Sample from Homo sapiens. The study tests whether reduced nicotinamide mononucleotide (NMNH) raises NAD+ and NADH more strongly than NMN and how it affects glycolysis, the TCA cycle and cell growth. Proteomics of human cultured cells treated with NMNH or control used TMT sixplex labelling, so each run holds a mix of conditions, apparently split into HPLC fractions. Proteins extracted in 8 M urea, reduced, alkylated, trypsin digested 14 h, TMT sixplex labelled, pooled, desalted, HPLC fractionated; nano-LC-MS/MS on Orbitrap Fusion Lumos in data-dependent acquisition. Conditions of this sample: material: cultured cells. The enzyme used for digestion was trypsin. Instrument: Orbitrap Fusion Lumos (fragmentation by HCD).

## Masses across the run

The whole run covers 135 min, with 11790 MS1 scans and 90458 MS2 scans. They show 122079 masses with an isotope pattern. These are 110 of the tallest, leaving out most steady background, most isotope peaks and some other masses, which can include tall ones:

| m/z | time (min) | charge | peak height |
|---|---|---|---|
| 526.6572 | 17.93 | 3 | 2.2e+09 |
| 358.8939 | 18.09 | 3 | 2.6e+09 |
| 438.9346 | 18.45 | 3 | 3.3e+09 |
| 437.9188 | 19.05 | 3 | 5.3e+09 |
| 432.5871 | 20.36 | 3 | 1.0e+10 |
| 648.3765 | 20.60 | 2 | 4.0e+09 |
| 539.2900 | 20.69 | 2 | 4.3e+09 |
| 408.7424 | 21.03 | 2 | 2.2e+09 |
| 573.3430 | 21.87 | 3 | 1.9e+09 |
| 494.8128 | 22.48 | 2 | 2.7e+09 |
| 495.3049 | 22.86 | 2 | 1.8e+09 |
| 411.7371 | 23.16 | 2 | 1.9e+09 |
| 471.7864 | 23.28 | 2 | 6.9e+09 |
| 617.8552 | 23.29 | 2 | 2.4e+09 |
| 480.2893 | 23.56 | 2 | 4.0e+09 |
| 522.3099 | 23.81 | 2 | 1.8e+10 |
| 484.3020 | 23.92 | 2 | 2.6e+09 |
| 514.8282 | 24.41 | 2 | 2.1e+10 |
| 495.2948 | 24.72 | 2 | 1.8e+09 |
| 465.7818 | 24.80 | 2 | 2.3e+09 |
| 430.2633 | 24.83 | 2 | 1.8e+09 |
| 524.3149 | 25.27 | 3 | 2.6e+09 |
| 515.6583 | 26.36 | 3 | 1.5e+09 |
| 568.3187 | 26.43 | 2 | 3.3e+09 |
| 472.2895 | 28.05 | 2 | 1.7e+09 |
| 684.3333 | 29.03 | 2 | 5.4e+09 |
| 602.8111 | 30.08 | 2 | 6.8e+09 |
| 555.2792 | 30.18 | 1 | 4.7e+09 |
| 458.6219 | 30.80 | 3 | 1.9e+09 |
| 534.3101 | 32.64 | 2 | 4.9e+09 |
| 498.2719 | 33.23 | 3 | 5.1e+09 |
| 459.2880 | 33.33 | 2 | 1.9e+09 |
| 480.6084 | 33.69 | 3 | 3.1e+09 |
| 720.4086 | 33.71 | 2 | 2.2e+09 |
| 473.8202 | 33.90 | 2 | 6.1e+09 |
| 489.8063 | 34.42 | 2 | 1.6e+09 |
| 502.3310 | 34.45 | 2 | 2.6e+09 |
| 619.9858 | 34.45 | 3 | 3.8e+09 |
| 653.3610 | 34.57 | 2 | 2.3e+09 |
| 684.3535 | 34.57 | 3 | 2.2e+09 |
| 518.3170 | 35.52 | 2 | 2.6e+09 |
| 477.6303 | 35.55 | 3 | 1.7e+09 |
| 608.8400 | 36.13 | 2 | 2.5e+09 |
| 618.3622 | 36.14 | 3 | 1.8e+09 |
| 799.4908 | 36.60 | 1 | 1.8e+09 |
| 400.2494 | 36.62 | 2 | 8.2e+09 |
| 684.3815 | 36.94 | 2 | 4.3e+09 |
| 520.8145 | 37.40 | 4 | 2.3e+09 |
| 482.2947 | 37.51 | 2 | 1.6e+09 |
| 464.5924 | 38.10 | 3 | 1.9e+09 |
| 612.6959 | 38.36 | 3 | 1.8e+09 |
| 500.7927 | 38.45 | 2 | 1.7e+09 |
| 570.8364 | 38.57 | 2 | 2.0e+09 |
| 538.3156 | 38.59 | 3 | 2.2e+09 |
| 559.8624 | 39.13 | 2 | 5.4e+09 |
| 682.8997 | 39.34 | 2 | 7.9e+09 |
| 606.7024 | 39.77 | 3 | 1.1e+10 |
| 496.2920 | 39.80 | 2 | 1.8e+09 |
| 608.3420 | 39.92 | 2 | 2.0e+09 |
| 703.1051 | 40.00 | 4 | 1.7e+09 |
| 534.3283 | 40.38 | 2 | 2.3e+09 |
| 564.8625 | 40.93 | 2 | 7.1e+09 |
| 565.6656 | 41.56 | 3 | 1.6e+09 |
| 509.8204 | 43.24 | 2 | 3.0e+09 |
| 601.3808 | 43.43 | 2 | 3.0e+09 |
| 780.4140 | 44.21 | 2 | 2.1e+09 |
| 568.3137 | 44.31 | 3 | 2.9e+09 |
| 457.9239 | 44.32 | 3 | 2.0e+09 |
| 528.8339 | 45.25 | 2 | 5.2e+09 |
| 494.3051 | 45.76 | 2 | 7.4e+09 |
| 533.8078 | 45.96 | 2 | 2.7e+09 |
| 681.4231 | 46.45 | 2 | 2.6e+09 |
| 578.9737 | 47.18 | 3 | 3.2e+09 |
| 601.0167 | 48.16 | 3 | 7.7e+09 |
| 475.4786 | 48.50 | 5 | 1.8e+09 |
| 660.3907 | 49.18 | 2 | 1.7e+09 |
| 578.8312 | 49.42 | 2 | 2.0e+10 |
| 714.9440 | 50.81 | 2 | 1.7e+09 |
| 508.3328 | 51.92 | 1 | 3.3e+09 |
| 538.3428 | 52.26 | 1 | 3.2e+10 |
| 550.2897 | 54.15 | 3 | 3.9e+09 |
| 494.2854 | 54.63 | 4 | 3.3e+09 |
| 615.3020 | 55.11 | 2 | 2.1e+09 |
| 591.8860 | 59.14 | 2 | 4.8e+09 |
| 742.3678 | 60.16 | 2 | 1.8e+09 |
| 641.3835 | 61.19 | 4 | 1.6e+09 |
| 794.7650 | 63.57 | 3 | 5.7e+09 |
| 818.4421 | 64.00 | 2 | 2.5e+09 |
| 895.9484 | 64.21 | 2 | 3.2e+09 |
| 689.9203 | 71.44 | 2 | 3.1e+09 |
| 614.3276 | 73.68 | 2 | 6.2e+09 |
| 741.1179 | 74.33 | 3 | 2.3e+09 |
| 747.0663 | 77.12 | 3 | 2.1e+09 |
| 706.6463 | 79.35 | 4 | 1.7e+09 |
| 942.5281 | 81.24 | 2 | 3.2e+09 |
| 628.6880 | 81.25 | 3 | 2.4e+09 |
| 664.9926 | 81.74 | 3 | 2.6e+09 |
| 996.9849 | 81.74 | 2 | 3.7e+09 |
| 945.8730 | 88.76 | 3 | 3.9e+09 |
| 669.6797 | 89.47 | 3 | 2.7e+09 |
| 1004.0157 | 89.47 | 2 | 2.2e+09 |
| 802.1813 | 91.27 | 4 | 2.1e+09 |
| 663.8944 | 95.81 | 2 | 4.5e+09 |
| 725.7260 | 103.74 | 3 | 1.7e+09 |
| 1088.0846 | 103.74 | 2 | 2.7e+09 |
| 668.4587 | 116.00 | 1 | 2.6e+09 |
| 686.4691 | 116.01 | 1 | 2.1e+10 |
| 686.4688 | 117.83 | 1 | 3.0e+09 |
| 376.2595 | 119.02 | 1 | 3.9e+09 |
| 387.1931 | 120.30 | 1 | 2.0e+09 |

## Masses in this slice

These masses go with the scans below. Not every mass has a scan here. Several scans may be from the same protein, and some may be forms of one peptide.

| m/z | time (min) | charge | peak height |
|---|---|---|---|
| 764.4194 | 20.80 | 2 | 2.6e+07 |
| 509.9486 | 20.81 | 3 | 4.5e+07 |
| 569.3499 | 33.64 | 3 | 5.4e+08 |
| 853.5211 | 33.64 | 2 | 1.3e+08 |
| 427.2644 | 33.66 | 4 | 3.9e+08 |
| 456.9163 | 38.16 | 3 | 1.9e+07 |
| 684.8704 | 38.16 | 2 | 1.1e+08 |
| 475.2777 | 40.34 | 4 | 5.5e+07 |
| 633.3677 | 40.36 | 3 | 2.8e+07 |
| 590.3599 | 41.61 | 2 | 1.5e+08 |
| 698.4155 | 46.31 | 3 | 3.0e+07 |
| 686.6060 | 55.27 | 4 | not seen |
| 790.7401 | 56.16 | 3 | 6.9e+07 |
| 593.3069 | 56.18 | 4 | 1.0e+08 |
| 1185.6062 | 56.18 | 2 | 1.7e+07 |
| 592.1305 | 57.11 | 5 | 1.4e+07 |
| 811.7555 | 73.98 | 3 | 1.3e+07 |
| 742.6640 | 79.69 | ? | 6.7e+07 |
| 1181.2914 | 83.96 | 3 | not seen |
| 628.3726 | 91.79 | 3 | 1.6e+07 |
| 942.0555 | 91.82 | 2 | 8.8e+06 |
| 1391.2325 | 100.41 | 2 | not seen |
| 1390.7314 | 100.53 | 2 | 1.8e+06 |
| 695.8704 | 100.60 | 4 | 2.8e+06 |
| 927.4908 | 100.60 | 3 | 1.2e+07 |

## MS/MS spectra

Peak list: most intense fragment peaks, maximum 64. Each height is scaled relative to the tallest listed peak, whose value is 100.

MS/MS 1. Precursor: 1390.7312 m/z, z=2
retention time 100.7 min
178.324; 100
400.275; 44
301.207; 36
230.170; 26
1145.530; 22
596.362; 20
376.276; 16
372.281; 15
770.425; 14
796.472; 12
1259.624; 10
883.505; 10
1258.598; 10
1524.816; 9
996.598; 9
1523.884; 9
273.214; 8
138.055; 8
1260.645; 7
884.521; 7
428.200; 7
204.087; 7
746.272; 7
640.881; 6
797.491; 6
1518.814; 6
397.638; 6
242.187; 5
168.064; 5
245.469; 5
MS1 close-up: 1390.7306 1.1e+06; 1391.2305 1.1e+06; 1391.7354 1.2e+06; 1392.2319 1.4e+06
Fragment matches:
230.170  tag ion
273.214  a(1)
301.207  b(1)
372.281  a(2)
376.276  y(1)
400.275  b(2)
596.362  y(3)
770.425  b(6)
796.472  y(5)
883.505  y(6)
996.598  y(7)
1145.530  b(9)
1258.598  b(10)
Peptide call: (+229.16)-AVPTGDMEDLPC(+57.02)GLVLSSIGYK(+229.16) (confidence 90%)

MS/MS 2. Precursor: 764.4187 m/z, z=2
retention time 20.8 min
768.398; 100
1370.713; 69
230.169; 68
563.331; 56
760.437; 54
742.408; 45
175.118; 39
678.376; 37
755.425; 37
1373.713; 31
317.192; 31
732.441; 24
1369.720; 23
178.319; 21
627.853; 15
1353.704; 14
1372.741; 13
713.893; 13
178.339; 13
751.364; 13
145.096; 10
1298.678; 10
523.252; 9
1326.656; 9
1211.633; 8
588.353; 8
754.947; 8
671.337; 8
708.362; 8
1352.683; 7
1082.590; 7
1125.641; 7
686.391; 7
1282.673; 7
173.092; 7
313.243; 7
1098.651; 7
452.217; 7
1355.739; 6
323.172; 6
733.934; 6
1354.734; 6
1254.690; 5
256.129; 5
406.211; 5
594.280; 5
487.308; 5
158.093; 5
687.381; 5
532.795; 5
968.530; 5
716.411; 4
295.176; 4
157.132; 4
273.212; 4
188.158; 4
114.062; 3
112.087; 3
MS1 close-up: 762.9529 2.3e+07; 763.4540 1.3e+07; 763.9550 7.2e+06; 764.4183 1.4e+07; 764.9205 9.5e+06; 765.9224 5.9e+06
Fragment matches:
112.087  imm R-NH3
145.096  a(2)
158.093  y(1)-NH3
173.092  b(2)
175.118  y(1)
230.169  tag ion
256.129  b(3)-H2O
317.192  y(3)
323.172  int. PGPA
487.308  int. EK(+229.16)
523.252  int. PGPAEA
532.795  b(9)-H2O++
563.331  y(9)++
588.353  int. TEK(+229.16)
627.853  y(10)++
671.337  y(7)
678.376  y(11)++
713.893  y(12)++
732.441  a(5)
751.364  y(8)-NH3
755.425  prec-H2O++
760.437  b(5)
768.398  y(8)
1082.590  b(9)
1125.641  y(9)
1211.633  b(10)
1254.690  y(10)
1282.673  b(11)
1353.704  b(12)
1355.739  y(11)
Peptide call: TATEK(+229.16)PGPAEAAR (confidence 99%)

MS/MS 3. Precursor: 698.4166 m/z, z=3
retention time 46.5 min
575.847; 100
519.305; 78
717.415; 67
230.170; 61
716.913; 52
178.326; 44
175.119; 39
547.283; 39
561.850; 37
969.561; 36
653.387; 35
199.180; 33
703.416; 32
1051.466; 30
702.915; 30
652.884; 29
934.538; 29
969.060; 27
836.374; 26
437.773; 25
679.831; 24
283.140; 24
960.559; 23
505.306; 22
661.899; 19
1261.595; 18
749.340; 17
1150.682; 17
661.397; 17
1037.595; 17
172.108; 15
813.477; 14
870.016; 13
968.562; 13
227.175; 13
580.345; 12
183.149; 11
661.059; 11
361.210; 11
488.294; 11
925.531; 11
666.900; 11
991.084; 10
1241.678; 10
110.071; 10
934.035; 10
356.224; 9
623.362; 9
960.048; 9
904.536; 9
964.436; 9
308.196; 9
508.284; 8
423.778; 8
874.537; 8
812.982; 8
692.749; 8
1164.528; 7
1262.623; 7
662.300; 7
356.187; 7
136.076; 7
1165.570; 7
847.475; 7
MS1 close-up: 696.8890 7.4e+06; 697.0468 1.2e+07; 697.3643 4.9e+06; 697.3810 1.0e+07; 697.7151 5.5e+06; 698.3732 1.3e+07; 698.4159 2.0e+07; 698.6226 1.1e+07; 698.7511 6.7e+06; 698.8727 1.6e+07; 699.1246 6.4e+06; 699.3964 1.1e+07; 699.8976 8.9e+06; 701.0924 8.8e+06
Fragment matches:
136.076  imm Y
175.119  y(1)
199.180  a(2)
227.175  b(2)
230.170  tag ion
356.224  b(3)
488.294  y(7)++
692.749  prec-NH3+++
717.415  y(4)-NH3
812.982  y(10)++
813.477  y(10)++ isotope
904.536  y(6)
925.531  y(12)-NH3++
934.035  y(12)++
960.048  b(13)++
Peptide call: LIELYK(+229.16)EAGISK(+229.16)DR (confidence 50%)

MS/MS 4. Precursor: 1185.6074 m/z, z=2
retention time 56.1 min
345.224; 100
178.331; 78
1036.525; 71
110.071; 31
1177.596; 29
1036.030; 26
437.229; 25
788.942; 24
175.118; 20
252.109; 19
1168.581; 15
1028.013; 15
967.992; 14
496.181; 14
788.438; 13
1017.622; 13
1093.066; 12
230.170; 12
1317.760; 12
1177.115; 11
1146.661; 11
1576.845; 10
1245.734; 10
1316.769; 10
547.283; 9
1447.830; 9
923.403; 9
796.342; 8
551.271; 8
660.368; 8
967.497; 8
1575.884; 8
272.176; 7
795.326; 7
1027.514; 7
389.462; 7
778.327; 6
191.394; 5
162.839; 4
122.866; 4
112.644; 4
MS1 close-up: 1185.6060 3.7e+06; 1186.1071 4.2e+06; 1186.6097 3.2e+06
Fragment matches:
110.071  imm H
175.118  y(1)
230.170  tag ion
252.109  int. HN
272.176  a(2)
345.224  y(3)
437.229  b(3)
496.181  int. HNED
547.283  y(5)
551.271  b(4)
660.368  y(6)
788.438  y(12)++
788.942  y(12)++ isotope
923.403  b(7)
967.497  y(15)++
967.992  y(15)++ isotope
1017.622  y(7)
1027.514  y(16)-NH3++
1028.013  y(16)-NH3++ isotope
1036.030  y(16)++
1146.661  y(8)
1245.734  y(9)
1316.769  y(10)
1447.830  y(11)
1575.884  y(12)
Peptide call: WLHNEDQMAVEK(+229.16)LSDGIR (confidence 99%)

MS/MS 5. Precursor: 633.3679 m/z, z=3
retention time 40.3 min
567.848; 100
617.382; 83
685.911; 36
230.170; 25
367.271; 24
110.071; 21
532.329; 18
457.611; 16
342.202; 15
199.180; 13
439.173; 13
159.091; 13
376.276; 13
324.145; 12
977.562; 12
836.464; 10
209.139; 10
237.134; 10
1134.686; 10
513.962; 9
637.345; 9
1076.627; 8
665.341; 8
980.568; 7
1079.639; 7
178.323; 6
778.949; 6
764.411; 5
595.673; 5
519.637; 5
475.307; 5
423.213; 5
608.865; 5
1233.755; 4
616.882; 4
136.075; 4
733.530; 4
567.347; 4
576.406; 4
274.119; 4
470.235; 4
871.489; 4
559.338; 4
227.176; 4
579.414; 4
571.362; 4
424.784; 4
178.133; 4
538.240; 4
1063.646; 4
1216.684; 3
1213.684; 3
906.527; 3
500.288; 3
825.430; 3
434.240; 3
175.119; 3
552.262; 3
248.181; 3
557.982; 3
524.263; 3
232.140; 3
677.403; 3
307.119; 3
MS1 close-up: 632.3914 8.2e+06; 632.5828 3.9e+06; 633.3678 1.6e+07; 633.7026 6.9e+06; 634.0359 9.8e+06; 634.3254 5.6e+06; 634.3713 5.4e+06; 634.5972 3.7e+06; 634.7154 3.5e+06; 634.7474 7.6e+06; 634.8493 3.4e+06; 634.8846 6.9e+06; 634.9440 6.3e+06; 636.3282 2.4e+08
Fragment matches:
110.071  imm H
159.091  imm W
199.180  a(2)
209.139  int. HV-CO
227.176  b(2)
230.170  tag ion
237.134  int. HV
324.145  int. WH
342.202  b(3)
367.271  y(2)++
376.276  y(1)
423.213  int. WHV
424.784  y(3)++
439.173  int. DWH
475.307  y(4)++
519.637  y(9)+++
532.329  y(5)++
538.240  int. DWHV
557.982  y(10)+++
559.338  y(6)-NH3++
567.848  y(6)++
595.673  y(11)+++
608.865  y(7)-NH3++
617.382  y(7)++
637.345  a(5)
665.341  b(5)
677.403  y(8)-NH3++
685.911  y(8)++
733.530  y(2)
764.411  b(6)
778.949  y(9)++
836.464  y(10)++
1063.646  y(5)
1134.686  y(6)
1233.755  y(7)
Peptide call: ILDWHVANTDK(+229.16)K(+229.16) (confidence 99%)

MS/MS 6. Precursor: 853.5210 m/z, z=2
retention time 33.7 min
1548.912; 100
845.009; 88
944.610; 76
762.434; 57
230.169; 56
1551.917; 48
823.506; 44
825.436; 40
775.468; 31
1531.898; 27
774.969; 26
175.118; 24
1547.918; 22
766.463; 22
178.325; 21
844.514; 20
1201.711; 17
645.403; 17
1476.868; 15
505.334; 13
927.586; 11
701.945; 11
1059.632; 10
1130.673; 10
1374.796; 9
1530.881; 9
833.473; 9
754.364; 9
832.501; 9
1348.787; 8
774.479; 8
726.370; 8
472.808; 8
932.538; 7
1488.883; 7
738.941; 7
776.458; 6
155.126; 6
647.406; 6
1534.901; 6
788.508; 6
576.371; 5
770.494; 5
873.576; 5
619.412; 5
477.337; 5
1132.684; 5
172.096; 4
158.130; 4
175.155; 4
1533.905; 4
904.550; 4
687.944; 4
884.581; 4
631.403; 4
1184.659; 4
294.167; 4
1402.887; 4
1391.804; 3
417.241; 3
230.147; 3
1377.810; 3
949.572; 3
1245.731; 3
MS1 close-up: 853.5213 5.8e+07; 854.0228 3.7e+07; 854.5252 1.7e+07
Fragment matches:
175.118  y(1)
230.169  tag ion
417.241  y(3)
472.808  y(6)++
477.337  a(2)
505.334  b(2)
576.371  b(3)
619.412  a(4)
645.403  b(8)++
647.406  b(4)
701.945  b(9)++
762.434  b(5)
766.463  b(10)++
833.473  b(6)
844.514  prec-H2O++
845.009  prec-NH3++
873.576  y(5)
904.550  a(7)
927.586  y(6)-NH3
932.538  b(7)
944.610  y(6)
1059.632  y(7)
1130.673  y(8)
1201.711  y(9)
1348.787  y(10)
1402.887  b(9)
Peptide call: K(+229.16)FAADAVK(+229.16)LER (confidence 60%); alternatively (+229.16)-KFAADAVK(+229.16)LER (confidence 35%)
These differ only in where the modification sits.

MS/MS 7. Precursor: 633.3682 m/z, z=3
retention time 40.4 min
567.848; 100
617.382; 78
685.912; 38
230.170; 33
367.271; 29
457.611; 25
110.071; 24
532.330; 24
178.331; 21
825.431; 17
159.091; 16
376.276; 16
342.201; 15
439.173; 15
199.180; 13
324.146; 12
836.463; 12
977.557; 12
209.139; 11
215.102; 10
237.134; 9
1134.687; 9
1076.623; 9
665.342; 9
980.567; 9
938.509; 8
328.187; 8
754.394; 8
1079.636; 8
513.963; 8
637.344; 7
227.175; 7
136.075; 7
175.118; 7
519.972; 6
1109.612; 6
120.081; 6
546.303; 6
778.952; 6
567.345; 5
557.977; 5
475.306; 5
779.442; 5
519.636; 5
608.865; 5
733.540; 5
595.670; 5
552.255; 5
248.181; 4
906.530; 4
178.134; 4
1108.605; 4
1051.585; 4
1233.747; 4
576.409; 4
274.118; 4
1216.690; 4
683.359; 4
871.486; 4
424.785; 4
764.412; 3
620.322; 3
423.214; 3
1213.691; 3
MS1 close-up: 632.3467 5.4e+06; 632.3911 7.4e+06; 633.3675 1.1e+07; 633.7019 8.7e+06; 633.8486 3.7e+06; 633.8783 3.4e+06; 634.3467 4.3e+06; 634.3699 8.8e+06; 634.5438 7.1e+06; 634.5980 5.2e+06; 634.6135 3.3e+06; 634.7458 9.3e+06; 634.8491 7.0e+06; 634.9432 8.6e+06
Same precursor as scan 5 and at about the same time. The peaks in common include scan 5's y(7), y(7)++, y(8)++, y(9)++, y(9)+++, y(10)++, y(10)+++ and y(11)+++.
Fragment matches:
110.071  imm H
159.091  imm W
199.180  a(2)
209.139  int. HV-CO
227.175  b(2)
230.170  tag ion
237.134  int. HV
324.146  int. WH
342.201  b(3)
367.271  y(2)++
376.276  y(1)
423.214  int. WHV
424.785  y(3)++
439.173  int. DWH
475.306  y(4)++
519.636  y(9)+++
519.972  y(9)+++ isotope
532.330  y(5)++
552.255  int. LDWH
557.977  y(10)+++
567.848  y(6)++
595.670  y(11)+++
608.865  y(7)-NH3++
617.382  y(7)++
637.344  a(5)
665.342  b(5)
685.912  y(8)++
733.540  y(2)
764.412  b(6)
778.952  y(9)++
836.463  y(10)++
1134.687  y(6)
1233.747  y(7)
Peptide call: ILDWHVANTDK(+229.16)K(+229.16) (confidence 99%)

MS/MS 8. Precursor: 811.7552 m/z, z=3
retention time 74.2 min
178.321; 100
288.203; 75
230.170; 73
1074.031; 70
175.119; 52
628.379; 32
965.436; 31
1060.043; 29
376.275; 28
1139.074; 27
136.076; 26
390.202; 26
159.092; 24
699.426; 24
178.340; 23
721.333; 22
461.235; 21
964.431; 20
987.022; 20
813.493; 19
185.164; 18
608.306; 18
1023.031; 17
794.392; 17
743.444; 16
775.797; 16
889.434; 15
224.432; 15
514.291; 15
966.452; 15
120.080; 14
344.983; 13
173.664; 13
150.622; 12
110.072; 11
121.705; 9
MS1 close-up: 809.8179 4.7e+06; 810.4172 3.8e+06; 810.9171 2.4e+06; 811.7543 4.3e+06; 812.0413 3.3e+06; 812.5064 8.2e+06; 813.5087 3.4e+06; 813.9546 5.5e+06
Fragment matches:
120.080  imm F
159.092  imm W
175.119  y(1)
230.170  tag ion
288.203  y(2)
390.202  b(1)
461.235  b(2)
514.291  y(4)
608.306  b(3)
794.392  b(4)
813.493  y(7)
965.436  b(6)
987.022  y(17)++
Peptide call: (+229.16)-C(+57.02)AFWGNVEVGRDVTVPELR (confidence 99%)

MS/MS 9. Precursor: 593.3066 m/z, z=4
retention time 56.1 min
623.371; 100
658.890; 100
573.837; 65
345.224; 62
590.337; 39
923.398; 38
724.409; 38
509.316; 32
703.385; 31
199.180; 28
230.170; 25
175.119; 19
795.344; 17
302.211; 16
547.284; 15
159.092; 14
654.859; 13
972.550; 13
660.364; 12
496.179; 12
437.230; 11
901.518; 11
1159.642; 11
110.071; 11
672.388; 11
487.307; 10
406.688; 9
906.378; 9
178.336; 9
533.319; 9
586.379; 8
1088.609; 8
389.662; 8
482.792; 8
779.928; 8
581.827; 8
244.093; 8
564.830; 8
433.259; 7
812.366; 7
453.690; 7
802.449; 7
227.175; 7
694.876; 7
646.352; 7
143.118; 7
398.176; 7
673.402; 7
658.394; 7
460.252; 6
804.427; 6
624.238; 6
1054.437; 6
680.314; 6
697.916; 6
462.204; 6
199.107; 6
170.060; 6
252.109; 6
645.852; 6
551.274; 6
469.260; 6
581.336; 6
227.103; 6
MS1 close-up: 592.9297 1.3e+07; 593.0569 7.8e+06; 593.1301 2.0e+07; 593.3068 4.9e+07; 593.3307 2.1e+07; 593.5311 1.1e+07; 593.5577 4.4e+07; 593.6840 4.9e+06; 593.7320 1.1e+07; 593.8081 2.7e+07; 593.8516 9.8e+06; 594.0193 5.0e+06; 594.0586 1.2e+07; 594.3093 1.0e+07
Same neutral mass as scan 4, at another charge and at about the same time. Recurring here: scan 4's b(3), b(4), b(7), y(1), y(3), y(5) and y(6).
Fragment matches:
110.071  imm H
159.092  imm W
175.119  y(1)
230.170  tag ion
244.093  int. NE
252.109  int. HN
345.224  y(3)
389.662  b(6)-NH3++
398.176  b(6)++
437.230  b(3)
453.690  b(7)-NH3++
460.252  y(4)
462.204  b(7)++
487.307  int. EK(+229.16)
496.179  int. HNED
509.316  y(7)++
547.284  y(5)
551.274  b(4)
564.830  y(8)-H2O++
573.837  y(8)++
586.379  int. VEK(+229.16)
623.371  y(9)++
658.890  y(10)++
660.364  y(6)
680.314  b(5)
724.409  y(11)++
779.928  y(12)-NH3++
795.344  b(6)
906.378  b(7)-NH3
923.398  b(7)
1054.437  b(8)
Peptide call: WLHNEDQMAVEK(+229.16)LSDGIR (confidence 99%)

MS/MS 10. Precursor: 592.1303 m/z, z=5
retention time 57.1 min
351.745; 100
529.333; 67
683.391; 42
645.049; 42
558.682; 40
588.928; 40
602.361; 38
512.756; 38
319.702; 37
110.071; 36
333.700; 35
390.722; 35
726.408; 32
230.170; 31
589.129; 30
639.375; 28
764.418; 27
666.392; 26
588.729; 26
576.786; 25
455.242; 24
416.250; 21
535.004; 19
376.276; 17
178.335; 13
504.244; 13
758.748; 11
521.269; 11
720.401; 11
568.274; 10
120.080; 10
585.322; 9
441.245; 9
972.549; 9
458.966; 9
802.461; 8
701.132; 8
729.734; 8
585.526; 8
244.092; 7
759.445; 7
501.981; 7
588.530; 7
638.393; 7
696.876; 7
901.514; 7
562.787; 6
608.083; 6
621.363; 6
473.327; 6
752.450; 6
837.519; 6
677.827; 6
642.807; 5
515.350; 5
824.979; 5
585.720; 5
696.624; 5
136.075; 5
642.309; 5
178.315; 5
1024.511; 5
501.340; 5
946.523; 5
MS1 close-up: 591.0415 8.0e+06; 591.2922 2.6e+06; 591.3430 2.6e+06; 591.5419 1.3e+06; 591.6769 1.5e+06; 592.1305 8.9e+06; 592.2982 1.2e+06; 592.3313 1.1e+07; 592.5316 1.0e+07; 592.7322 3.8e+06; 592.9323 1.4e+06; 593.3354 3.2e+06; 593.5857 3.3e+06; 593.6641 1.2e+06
Fragment matches:
110.071  imm H
230.170  tag ion
244.092  int. NE
333.700  b(3)++
351.745  y(4)++
376.276  y(1)
390.722  b(4)++
416.250  b(1)
455.242  b(5)++
458.966  y(8)+++
501.340  a(2)
501.981  y(9)+++
504.244  b(6)-NH3++
512.756  b(6)++
515.350  y(2)-NH3
529.333  b(2)
535.004  y(10)+++
558.682  y(11)+++
568.274  b(7)-NH3++
576.786  b(7)++
588.530  prec-H2O^5
588.729  prec-NH3^5
588.928  prec-NH3^5 isotope
589.129  prec-NH3^5 2nd isotope
602.361  y(12)+++
638.393  a(3)
642.309  b(8)++
642.807  b(8)++ isotope
645.049  y(13)+++
666.392  b(3)
677.827  b(9)++
683.391  y(14)+++
726.408  y(15)+++
764.418  y(16)+++
837.519  y(11)++
1024.511  b(6)
Peptide call: (+229.16)-WLHNEDQMAVEK(+229.16)LSDGIRK(+229.16) (confidence 99%)

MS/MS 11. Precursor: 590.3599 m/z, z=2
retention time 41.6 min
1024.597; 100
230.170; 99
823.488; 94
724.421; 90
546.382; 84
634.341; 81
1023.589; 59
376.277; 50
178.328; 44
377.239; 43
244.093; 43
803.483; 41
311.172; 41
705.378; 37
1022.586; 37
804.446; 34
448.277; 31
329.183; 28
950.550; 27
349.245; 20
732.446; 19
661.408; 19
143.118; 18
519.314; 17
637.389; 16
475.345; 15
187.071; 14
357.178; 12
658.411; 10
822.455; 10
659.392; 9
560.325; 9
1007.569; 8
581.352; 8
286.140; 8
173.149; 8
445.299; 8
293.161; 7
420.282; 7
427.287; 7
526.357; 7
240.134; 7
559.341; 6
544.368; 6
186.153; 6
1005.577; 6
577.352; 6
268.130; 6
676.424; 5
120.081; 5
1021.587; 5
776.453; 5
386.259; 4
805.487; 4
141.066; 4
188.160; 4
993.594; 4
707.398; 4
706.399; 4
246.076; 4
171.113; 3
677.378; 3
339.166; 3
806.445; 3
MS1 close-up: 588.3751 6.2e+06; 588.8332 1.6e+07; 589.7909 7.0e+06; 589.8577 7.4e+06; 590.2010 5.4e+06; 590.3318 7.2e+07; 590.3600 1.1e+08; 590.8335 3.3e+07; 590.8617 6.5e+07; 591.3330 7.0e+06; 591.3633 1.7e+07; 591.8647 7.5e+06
Fragment matches:
120.081  imm F
230.170  tag ion
286.140  int. DAV
349.245  a(1)
357.178  int. ADAV
376.277  y(1)
377.239  b(1)
420.282  a(2)
448.277  b(2)
475.345  y(2)
519.314  b(3)
546.382  y(3)
581.352  prec-H2O++
634.341  b(4)
661.408  y(4)
705.378  b(5)
732.446  y(5)
776.453  a(6)
803.483  y(6)
804.446  b(6)
Peptide call: (+229.16)-FAADAVK(+229.16) (confidence 99%)

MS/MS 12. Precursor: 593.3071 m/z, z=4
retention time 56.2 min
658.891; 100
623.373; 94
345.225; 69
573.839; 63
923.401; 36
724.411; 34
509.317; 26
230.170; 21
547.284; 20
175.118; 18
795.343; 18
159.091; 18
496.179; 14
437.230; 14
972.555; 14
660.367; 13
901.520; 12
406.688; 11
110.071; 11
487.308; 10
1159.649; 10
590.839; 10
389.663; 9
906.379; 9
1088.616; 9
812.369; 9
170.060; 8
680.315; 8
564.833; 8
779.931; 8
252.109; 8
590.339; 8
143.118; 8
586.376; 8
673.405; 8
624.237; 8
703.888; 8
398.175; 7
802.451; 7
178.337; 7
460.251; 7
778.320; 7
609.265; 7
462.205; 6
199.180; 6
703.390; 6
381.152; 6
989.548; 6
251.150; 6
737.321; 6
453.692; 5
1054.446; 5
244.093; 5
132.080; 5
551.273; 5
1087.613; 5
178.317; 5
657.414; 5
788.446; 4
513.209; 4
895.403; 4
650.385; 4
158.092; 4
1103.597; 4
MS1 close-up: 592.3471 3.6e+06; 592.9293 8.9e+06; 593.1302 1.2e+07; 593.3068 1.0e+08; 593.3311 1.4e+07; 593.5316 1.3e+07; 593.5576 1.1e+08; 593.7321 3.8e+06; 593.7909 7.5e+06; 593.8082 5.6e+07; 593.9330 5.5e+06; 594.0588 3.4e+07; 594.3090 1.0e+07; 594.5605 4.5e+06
The same neutral mass as scan 4, at another charge and at about the same time. Recurring here: that scan's b(3), b(4), b(7), y(1), y(3), y(5), y(6) and y(12)++.
Fragment matches:
110.071  imm H
158.092  y(1)-NH3
159.091  imm W
175.118  y(1)
230.170  tag ion
244.093  int. NE
251.150  int. LH
252.109  int. HN
345.225  y(3)
381.152  int. HNE
389.663  b(6)-NH3++
398.175  b(6)++
437.230  b(3)
453.692  b(7)-NH3++
460.251  y(4)
462.205  b(7)++
487.308  int. EK(+229.16)
496.179  int. HNED
509.317  y(7)++
547.284  y(5)
551.273  b(4)
564.833  y(8)-H2O++
573.839  y(8)++
586.376  int. VEK(+229.16)
623.373  y(9)++
650.385  y(10)-NH3++
657.414  int. AVEK(+229.16)
658.891  y(10)++
660.367  y(6)
673.405  int. K(+229.16)LSD
680.315  b(5)
724.411  y(11)++
778.320  b(6)-NH3
779.931  y(12)-NH3++
788.446  y(12)++
795.343  b(6)
895.403  a(7)
906.379  b(7)-NH3
923.401  b(7)
1054.446  b(8)
Peptide call: WLHNEDQMAVEK(+229.16)LSDGIR (confidence 99%)

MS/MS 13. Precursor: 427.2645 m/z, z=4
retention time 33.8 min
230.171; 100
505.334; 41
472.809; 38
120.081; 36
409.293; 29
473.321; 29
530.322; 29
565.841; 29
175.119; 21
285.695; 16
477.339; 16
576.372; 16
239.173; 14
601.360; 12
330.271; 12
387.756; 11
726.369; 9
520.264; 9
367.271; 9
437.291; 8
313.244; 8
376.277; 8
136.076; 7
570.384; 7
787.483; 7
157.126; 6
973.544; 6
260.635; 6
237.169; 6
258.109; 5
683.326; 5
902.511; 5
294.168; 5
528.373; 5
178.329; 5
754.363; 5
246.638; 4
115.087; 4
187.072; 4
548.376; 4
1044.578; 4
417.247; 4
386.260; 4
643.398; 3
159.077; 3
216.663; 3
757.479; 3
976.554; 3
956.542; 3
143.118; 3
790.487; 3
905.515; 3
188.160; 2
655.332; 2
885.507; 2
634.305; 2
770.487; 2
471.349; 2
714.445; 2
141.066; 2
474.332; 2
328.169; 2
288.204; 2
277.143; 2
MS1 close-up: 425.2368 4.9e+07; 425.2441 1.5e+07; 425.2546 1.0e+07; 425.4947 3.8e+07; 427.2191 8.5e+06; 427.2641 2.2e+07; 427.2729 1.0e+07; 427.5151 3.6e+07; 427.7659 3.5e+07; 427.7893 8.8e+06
Fragment matches:
120.081  imm F
159.077  int. AD-CO
175.119  y(1)
187.072  int. AD
230.171  tag ion
258.109  int. AAD
330.271  a(1)
387.756  y(4)++
417.247  y(3)
437.291  y(5)++
471.349  int. K(+229.16)L
472.809  y(6)++
477.339  a(2)
505.334  b(2)
528.373  int. AVK(+229.16)
530.322  y(7)++
548.376  a(3)
565.841  y(8)++
576.372  b(3)
601.360  y(9)++
643.398  int. DAVK(+229.16)
757.479  y(4)-NH3
Peptide call: K(+229.16)FAADAVK(+229.16)LER (confidence 99%)

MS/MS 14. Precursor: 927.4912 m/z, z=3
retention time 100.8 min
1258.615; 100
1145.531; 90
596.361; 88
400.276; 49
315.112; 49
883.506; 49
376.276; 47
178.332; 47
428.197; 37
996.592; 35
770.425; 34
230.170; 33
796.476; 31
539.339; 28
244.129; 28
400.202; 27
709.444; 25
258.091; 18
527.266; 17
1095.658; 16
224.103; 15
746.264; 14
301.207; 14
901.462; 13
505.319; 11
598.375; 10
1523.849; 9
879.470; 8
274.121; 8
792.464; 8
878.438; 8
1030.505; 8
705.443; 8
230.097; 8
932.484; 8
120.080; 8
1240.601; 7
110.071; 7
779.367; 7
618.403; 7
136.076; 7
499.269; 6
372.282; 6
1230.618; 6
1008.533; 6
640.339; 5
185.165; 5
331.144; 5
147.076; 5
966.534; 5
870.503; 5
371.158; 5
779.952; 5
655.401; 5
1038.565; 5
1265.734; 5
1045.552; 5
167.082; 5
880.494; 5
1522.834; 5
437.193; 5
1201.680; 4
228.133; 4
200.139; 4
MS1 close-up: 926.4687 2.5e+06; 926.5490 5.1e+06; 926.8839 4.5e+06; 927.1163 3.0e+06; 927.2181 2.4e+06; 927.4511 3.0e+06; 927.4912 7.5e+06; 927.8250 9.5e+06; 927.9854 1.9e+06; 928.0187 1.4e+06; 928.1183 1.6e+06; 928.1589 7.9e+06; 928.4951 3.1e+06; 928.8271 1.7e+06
Same neutral mass as scan 1, in a different charge state and at about the same time. Recurring here: that scan's b(6), b(9), b(10), y(1), y(3), y(5), y(6) and y(7).
Fragment matches:
136.076  imm Y
230.097  int. PC(+57.02)-CO
230.170  tag ion
258.091  int. PC(+57.02)
301.207  b(1)
315.112  int. PC(+57.02)G
331.144  int. C(+57.02)GL
371.158  int. PTGD
372.282  a(2)
376.276  y(1)
400.276  b(2)
428.197  int. LPC(+57.02)G
527.266  int. PC(+57.02)GLV
539.339  y(2)
596.361  y(3)
598.375  b(4)
655.401  b(5)
709.444  y(4)
770.425  b(6)
796.476  y(5)
883.506  y(6)
901.462  b(7)
996.592  y(7)
1030.505  b(8)
1095.658  y(8)
1145.531  b(9)
1230.618  a(10)
1240.601  b(10)-H2O
1258.615  b(10)
1522.834  y(12)
Peptide call: (+229.16)-AVPTGDMEDLPC(+57.02)GLVLSSIGYK(+229.16) (confidence 99%)

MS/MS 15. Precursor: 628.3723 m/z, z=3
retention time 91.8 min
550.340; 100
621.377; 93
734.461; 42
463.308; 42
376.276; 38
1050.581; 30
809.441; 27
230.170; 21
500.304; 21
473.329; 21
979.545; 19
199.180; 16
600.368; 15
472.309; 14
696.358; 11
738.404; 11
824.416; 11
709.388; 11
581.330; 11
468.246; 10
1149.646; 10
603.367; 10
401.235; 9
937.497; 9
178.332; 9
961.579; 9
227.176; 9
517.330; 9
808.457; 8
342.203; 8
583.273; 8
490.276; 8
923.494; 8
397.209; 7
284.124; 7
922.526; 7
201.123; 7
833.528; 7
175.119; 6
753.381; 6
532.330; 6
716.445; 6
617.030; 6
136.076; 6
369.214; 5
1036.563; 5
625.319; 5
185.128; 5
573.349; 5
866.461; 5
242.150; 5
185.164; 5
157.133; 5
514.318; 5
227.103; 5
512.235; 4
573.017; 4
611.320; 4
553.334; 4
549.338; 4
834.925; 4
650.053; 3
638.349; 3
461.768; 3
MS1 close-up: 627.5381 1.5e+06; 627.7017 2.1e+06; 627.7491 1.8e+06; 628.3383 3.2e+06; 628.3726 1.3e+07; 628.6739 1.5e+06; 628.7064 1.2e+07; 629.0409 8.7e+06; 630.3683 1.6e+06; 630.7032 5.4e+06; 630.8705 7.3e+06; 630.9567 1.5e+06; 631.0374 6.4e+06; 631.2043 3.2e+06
Fragment matches:
157.133  int. LA-CO
185.128  int. LA
199.180  a(2)
227.103  int. PE
227.176  b(2)
230.170  tag ion
242.150  int. GLA
284.124  int. PEG
342.203  b(3)
376.276  y(1)
397.209  int. PEGL
463.308  y(2)
468.246  int. PEGLA
532.330  y(3)-H2O
550.340  y(3)
581.330  int. PEGLAL
603.367  y(4)-H2O
621.377  y(4)
625.319  b(6)
716.445  y(5)-H2O
734.461  y(5)
738.404  b(7)
809.441  b(8)
833.528  y(6)
922.526  b(9)
961.579  y(8)
979.545  b(10)
1050.581  b(11)
1149.646  b(12)
Peptide call: ILDPEGLALGAVIASSK(+229.16) (confidence 99%)

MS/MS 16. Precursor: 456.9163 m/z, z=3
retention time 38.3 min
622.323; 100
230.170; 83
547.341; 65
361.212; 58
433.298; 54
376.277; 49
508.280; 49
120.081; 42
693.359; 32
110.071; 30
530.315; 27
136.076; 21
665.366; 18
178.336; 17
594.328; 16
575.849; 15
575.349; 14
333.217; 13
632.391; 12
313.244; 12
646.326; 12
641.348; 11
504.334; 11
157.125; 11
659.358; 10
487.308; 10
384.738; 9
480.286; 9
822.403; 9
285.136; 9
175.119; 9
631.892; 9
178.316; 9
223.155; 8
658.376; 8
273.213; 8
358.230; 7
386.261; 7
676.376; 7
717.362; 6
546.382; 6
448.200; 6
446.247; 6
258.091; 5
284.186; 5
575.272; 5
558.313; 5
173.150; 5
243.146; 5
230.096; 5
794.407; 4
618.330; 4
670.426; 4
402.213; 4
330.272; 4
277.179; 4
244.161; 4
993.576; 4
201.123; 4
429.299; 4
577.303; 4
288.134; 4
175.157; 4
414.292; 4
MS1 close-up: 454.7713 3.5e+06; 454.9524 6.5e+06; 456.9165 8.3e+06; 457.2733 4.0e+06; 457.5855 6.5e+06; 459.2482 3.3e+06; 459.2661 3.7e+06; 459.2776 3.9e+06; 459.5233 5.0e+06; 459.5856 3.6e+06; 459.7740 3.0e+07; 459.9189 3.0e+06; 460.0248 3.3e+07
Fragment matches:
120.081  imm F
230.170  tag ion
333.217  a(1)
361.212  b(1)
376.277  y(1)
433.298  y(2)
480.286  a(2)
508.280  b(2)
530.315  y(3)-NH3
547.341  y(3)
594.328  a(3)
622.323  b(3)
658.376  y(4)-H2O
659.358  y(4)-NH3
665.366  a(4)
693.359  b(4)
794.407  a(5)
822.403  b(5)
Peptide call: (+229.16)-MFNAENGK(+229.16) (confidence 99%)

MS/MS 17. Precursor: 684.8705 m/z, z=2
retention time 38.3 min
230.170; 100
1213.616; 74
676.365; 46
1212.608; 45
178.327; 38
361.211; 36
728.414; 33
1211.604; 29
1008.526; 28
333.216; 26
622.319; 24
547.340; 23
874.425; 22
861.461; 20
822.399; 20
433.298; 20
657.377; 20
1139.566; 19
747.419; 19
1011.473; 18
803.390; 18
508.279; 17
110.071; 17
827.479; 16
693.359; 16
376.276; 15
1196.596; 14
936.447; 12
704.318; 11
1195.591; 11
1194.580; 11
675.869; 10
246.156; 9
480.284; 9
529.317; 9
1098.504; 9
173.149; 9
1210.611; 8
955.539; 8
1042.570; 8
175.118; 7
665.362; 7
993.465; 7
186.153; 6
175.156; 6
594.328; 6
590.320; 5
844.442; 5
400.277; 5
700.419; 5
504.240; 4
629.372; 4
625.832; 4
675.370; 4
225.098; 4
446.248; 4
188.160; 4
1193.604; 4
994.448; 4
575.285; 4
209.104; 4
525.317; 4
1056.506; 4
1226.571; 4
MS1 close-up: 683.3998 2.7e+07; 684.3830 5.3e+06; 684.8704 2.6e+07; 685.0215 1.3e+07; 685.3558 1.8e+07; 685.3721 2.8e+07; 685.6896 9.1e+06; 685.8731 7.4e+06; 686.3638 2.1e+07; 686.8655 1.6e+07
Same neutral mass as scan 16, at another charge and at about the same time. The peaks in common include that scan's b(1), b(2), b(3), b(4), b(5), y(1), y(2) and y(3).
Fragment matches:
230.170  tag ion
333.216  a(1)
361.211  b(1)
376.276  y(1)
433.298  y(2)
480.284  a(2)
508.279  b(2)
547.340  y(3)
594.328  a(3)
622.319  b(3)
665.362  a(4)
675.869  prec-H2O++
676.365  prec-NH3++
693.359  b(4)
747.419  y(5)
822.399  b(5)
844.442  y(6)-NH3
861.461  y(6)
936.447  b(6)
993.465  b(7)
1008.526  y(7)
Peptide call: (+229.16)-MFNAENGK(+229.16) (confidence 99%)
Likely interfering peptide: (+229.16)-GIEQAVQSHAVAEEEAR/3 at m/z 685.02, with y(1) 175.118, y(2) 246.156, b(2) 400.277, y(4) 504.240, b(3) 529.317, b(4) 657.377, y(6) 704.318, b(5) 728.414, y(7) 803.390, b(6) 827.479, y(8) 874.425, b(7) 955.539, b(8) 1042.570, y(11) 1226.571

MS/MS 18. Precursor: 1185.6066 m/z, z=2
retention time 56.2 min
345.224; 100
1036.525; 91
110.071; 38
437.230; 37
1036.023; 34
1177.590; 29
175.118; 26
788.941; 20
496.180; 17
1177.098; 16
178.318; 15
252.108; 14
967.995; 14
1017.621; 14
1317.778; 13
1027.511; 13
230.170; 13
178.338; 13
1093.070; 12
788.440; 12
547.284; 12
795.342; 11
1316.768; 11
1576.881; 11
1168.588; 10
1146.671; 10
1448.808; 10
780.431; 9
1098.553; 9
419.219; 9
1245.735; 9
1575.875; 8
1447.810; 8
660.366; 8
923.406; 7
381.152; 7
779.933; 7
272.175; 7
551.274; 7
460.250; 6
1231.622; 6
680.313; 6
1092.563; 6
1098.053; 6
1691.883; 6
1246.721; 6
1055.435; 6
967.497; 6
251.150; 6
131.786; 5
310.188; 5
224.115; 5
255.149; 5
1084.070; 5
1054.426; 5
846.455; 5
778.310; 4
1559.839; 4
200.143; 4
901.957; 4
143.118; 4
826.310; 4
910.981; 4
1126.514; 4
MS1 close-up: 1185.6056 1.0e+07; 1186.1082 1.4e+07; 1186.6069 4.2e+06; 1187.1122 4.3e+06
Same neutral mass as scan 12, in a different charge state and at about the same time. Shared peaks include scan 12's b(7), b(8), y(1), y(3), y(4), y(5), y(6) and y(12)++.
Fragment matches:
110.071  imm H
175.118  y(1)
224.115  int. HN-CO
230.170  tag ion
251.150  int. LH
252.108  int. HN
272.175  a(2)
345.224  y(3)
381.152  int. HNE
419.219  b(3)-H2O
437.230  b(3)
460.250  y(4)
496.180  int. HNED
547.284  y(5)
551.274  b(4)
660.366  y(6)
680.313  b(5)
778.310  b(6)-NH3
779.933  y(12)-NH3++
780.431  y(12)-NH3++ isotope
788.440  y(12)++
788.941  y(12)++ isotope
795.342  b(6)
901.957  y(14)-NH3++
923.406  b(7)
967.497  y(15)++
1017.621  y(7)
1027.511  y(16)-NH3++
1036.023  y(16)++
1054.426  b(8)
1055.435  b(8) isotope
1092.563  y(17)++
1093.070  y(17)++ isotope
1098.553  b(17)++
1146.671  y(8)
1177.098  prec-NH3++
1177.590  prec-NH3++ isotope
1245.735  y(9)
1316.768  y(10)
1317.778  y(10) isotope
1447.810  y(11)
1448.808  y(11) isotope
1575.875  y(12)
1576.881  y(12) isotope
Peptide call: WLHNEDQMAVEK(+229.16)LSDGIR (confidence 99%)

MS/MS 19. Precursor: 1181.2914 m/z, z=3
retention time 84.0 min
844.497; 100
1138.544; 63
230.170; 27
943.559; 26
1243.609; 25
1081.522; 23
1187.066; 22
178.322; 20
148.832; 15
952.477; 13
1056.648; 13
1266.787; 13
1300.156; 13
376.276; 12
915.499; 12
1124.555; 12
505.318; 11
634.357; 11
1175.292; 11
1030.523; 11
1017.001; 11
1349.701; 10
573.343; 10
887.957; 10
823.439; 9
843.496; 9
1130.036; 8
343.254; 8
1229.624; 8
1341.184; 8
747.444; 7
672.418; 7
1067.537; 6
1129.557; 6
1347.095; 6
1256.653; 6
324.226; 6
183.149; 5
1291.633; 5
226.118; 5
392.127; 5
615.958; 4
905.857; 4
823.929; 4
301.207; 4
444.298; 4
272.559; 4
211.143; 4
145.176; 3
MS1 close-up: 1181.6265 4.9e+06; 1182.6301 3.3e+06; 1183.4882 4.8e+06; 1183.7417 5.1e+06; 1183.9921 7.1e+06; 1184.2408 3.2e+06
Fragment matches:
183.149  int. PL-CO
211.143  int. PL
230.170  tag ion
324.226  int. PLL
343.254  b(1)
376.276  y(1)
444.298  b(2)
505.318  y(2)
573.343  b(3)
634.357  y(3)
672.418  b(4)
747.444  y(4)
823.439  b(10)++
844.497  y(5)
887.957  b(11)++
915.499  b(6)
943.559  y(6)
952.477  b(12)++
1017.001  b(13)++
1030.523  b(7)
1056.648  y(7)
1081.522  b(14)++
1130.036  b(15)-NH3++
1138.544  b(15)++
1175.292  prec-H2O+++
1187.066  b(16)++
1243.609  b(17)++
1266.787  y(9)
1291.633  b(18)-NH3++
1300.156  b(18)++
1341.184  b(19)-NH3++
1349.701  b(19)++
Peptide call: (+229.16)-LTEVQDDK(+229.16)EEEEEENPLLVPLEEK(+229.16) (confidence 99%)

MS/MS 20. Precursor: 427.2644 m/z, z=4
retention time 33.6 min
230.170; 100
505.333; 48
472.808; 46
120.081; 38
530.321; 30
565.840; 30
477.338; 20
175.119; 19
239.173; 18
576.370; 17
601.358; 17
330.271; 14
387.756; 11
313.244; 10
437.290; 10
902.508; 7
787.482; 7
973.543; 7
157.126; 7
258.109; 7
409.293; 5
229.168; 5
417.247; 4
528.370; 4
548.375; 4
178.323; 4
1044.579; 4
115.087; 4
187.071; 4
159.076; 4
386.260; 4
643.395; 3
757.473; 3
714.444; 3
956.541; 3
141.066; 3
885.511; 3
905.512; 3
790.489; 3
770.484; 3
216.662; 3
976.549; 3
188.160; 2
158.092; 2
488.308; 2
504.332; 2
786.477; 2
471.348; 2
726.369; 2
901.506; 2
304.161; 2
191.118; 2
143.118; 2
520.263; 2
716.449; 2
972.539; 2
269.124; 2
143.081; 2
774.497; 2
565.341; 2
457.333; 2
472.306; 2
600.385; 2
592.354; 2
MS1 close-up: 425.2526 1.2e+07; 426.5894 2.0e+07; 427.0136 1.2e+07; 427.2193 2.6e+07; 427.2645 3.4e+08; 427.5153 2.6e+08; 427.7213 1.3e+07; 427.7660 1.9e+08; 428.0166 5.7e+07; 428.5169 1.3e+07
The same precursor as scan 13 and at about the same time. Shared peaks include that scan's y(1), y(3), y(4)++, y(5)++, y(6)++, y(7)++, y(8)++ and y(9)++.
Fragment matches:
115.087  int. AA-CO
120.081  imm F
143.081  int. AA
158.092  y(1)-NH3
159.076  int. AD-CO
175.119  y(1)
187.071  int. AD
230.170  tag ion
258.109  int. AAD
304.161  y(2)
330.271  a(1)
387.756  y(4)++
417.247  y(3)
437.290  y(5)++
457.333  int. VK(+229.16)
471.348  int. K(+229.16)L
472.808  y(6)++
477.338  a(2)
488.308  b(2)-NH3
505.333  b(2)
528.370  int. AVK(+229.16)
530.321  y(7)++
548.375  a(3)
565.840  y(8)++
576.370  b(3)
592.354  y(9)-H2O++
601.358  y(9)++
643.395  int. DAVK(+229.16)
757.473  y(4)-NH3
774.497  y(4)
Peptide call: K(+229.16)FAADAVK(+229.16)LER (confidence 99%)

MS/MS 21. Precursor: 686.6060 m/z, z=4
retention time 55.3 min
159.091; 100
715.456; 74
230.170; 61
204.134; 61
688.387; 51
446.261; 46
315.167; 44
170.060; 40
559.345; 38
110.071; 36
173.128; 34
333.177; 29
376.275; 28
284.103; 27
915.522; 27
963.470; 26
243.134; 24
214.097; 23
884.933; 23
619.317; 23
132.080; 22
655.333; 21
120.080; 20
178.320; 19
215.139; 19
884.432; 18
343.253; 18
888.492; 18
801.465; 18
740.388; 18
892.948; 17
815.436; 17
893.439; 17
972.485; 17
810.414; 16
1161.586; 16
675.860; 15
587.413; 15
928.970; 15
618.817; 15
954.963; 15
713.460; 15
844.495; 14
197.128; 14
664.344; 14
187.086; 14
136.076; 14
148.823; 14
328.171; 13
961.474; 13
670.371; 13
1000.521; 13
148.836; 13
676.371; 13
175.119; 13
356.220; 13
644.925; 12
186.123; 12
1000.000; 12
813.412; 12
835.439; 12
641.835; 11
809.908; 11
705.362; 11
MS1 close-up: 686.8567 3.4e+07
Fragment matches: none
Peptide call: no confident match

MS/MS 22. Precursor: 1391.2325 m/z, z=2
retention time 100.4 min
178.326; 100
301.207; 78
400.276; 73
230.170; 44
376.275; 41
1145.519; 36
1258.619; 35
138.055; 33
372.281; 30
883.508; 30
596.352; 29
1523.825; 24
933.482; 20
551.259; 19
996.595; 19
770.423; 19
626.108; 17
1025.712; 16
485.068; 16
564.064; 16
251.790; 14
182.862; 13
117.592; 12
Fragment matches:
230.170  tag ion
301.207  b(1)
372.281  a(2)
376.275  y(1)
400.276  b(2)
770.423  b(6)
883.508  y(6)
996.595  y(7)
1258.619  b(10)
Peptide call: (+229.16)-AVPTGDMEDLPC(+57.02)GLVLSSIGYK(+229.16) selected as M+1 (confidence 90%)

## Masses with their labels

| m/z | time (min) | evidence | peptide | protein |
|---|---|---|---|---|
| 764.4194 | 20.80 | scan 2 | TATEK(+229.16)PGPAEAAR | FDXR |
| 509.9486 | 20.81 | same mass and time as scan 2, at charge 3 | TATEK(+229.16)PGPAEAAR | FDXR |
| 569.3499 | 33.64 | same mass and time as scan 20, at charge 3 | K(+229.16)FAADAVK(+229.16)LER | TALDO1 |
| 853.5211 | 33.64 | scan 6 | K(+229.16)FAADAVK(+229.16)LER (site uncertain) | TALDO1 |
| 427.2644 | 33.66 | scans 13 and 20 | K(+229.16)FAADAVK(+229.16)LER | TALDO1 |
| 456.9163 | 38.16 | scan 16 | (+229.16)-MFNAENGK(+229.16) | TALDO1 |
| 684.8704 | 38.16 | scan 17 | (+229.16)-MFNAENGK(+229.16) | TALDO1 |
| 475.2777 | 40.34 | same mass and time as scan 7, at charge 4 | ILDWHVANTDK(+229.16)K(+229.16) | TALDO1 |
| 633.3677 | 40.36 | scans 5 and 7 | ILDWHVANTDK(+229.16)K(+229.16) | TALDO1 |
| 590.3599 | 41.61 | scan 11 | (+229.16)-FAADAVK(+229.16) | TALDO1 |
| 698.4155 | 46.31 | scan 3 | LIELYK(+229.16)EAGISK(+229.16)DR (uncertain) | TALDO1, if the peptide is right |
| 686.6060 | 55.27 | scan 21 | unlabelled | - |
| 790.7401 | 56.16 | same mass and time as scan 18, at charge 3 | WLHNEDQMAVEK(+229.16)LSDGIR | TALDO1 |
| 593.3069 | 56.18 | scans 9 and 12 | WLHNEDQMAVEK(+229.16)LSDGIR | TALDO1 |
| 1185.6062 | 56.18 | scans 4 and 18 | WLHNEDQMAVEK(+229.16)LSDGIR | TALDO1 |
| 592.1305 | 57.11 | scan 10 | (+229.16)-WLHNEDQMAVEK(+229.16)LSDGIRK(+229.16) | TALDO1 |
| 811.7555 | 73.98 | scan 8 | (+229.16)-C(+57.02)AFWGNVEVGRDVTVPELR | FDXR |
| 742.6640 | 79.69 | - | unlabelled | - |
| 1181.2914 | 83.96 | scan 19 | (+229.16)-LTEVQDDK(+229.16)EEEEEENPLLVPLEEK(+229.16) | FTSJ3 |
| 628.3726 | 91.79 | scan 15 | ILDPEGLALGAVIASSK(+229.16) | FTSJ3 |
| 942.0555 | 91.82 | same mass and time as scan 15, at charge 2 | ILDPEGLALGAVIASSK(+229.16) | FTSJ3 |
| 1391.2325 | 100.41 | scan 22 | (+229.16)-AVPTGDMEDLPC(+57.02)GLVLSSIGYK(+229.16) selected as M+1 | FDXR |
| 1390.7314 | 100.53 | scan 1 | (+229.16)-AVPTGDMEDLPC(+57.02)GLVLSSIGYK(+229.16) | FDXR |
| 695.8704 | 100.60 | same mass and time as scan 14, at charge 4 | (+229.16)-AVPTGDMEDLPC(+57.02)GLVLSSIGYK(+229.16) | FDXR |
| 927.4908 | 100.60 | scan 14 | (+229.16)-AVPTGDMEDLPC(+57.02)GLVLSSIGYK(+229.16) | FDXR |

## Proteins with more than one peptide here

- Scans 1, 2, 8, 14 and 22: 3 peptides of NADPH:adrenodoxin oxidoreductase, mitochondrial (FDXR, P22570). These scans cover residues 105-123, 283-295 and 342-363 of its 491 residues.
- Scans 4, 5, 6, 7, 9, 10, 11, 12, 13, 16, 17, 18 and 20: 6 peptides of Transaldolase (TALDO1, P37837). These scans cover residues 193-204, 296-324 and 330-337 of its 337 residues. Scan 3 may belong here too.
- Scans 15 and 19: 2 peptides of pre-rRNA 2'-O-ribose RNA methyltransferase FTSJ3 (FTSJ3, Q8IY81). These scans cover residues 495-518 and 662-678 of its 847 residues.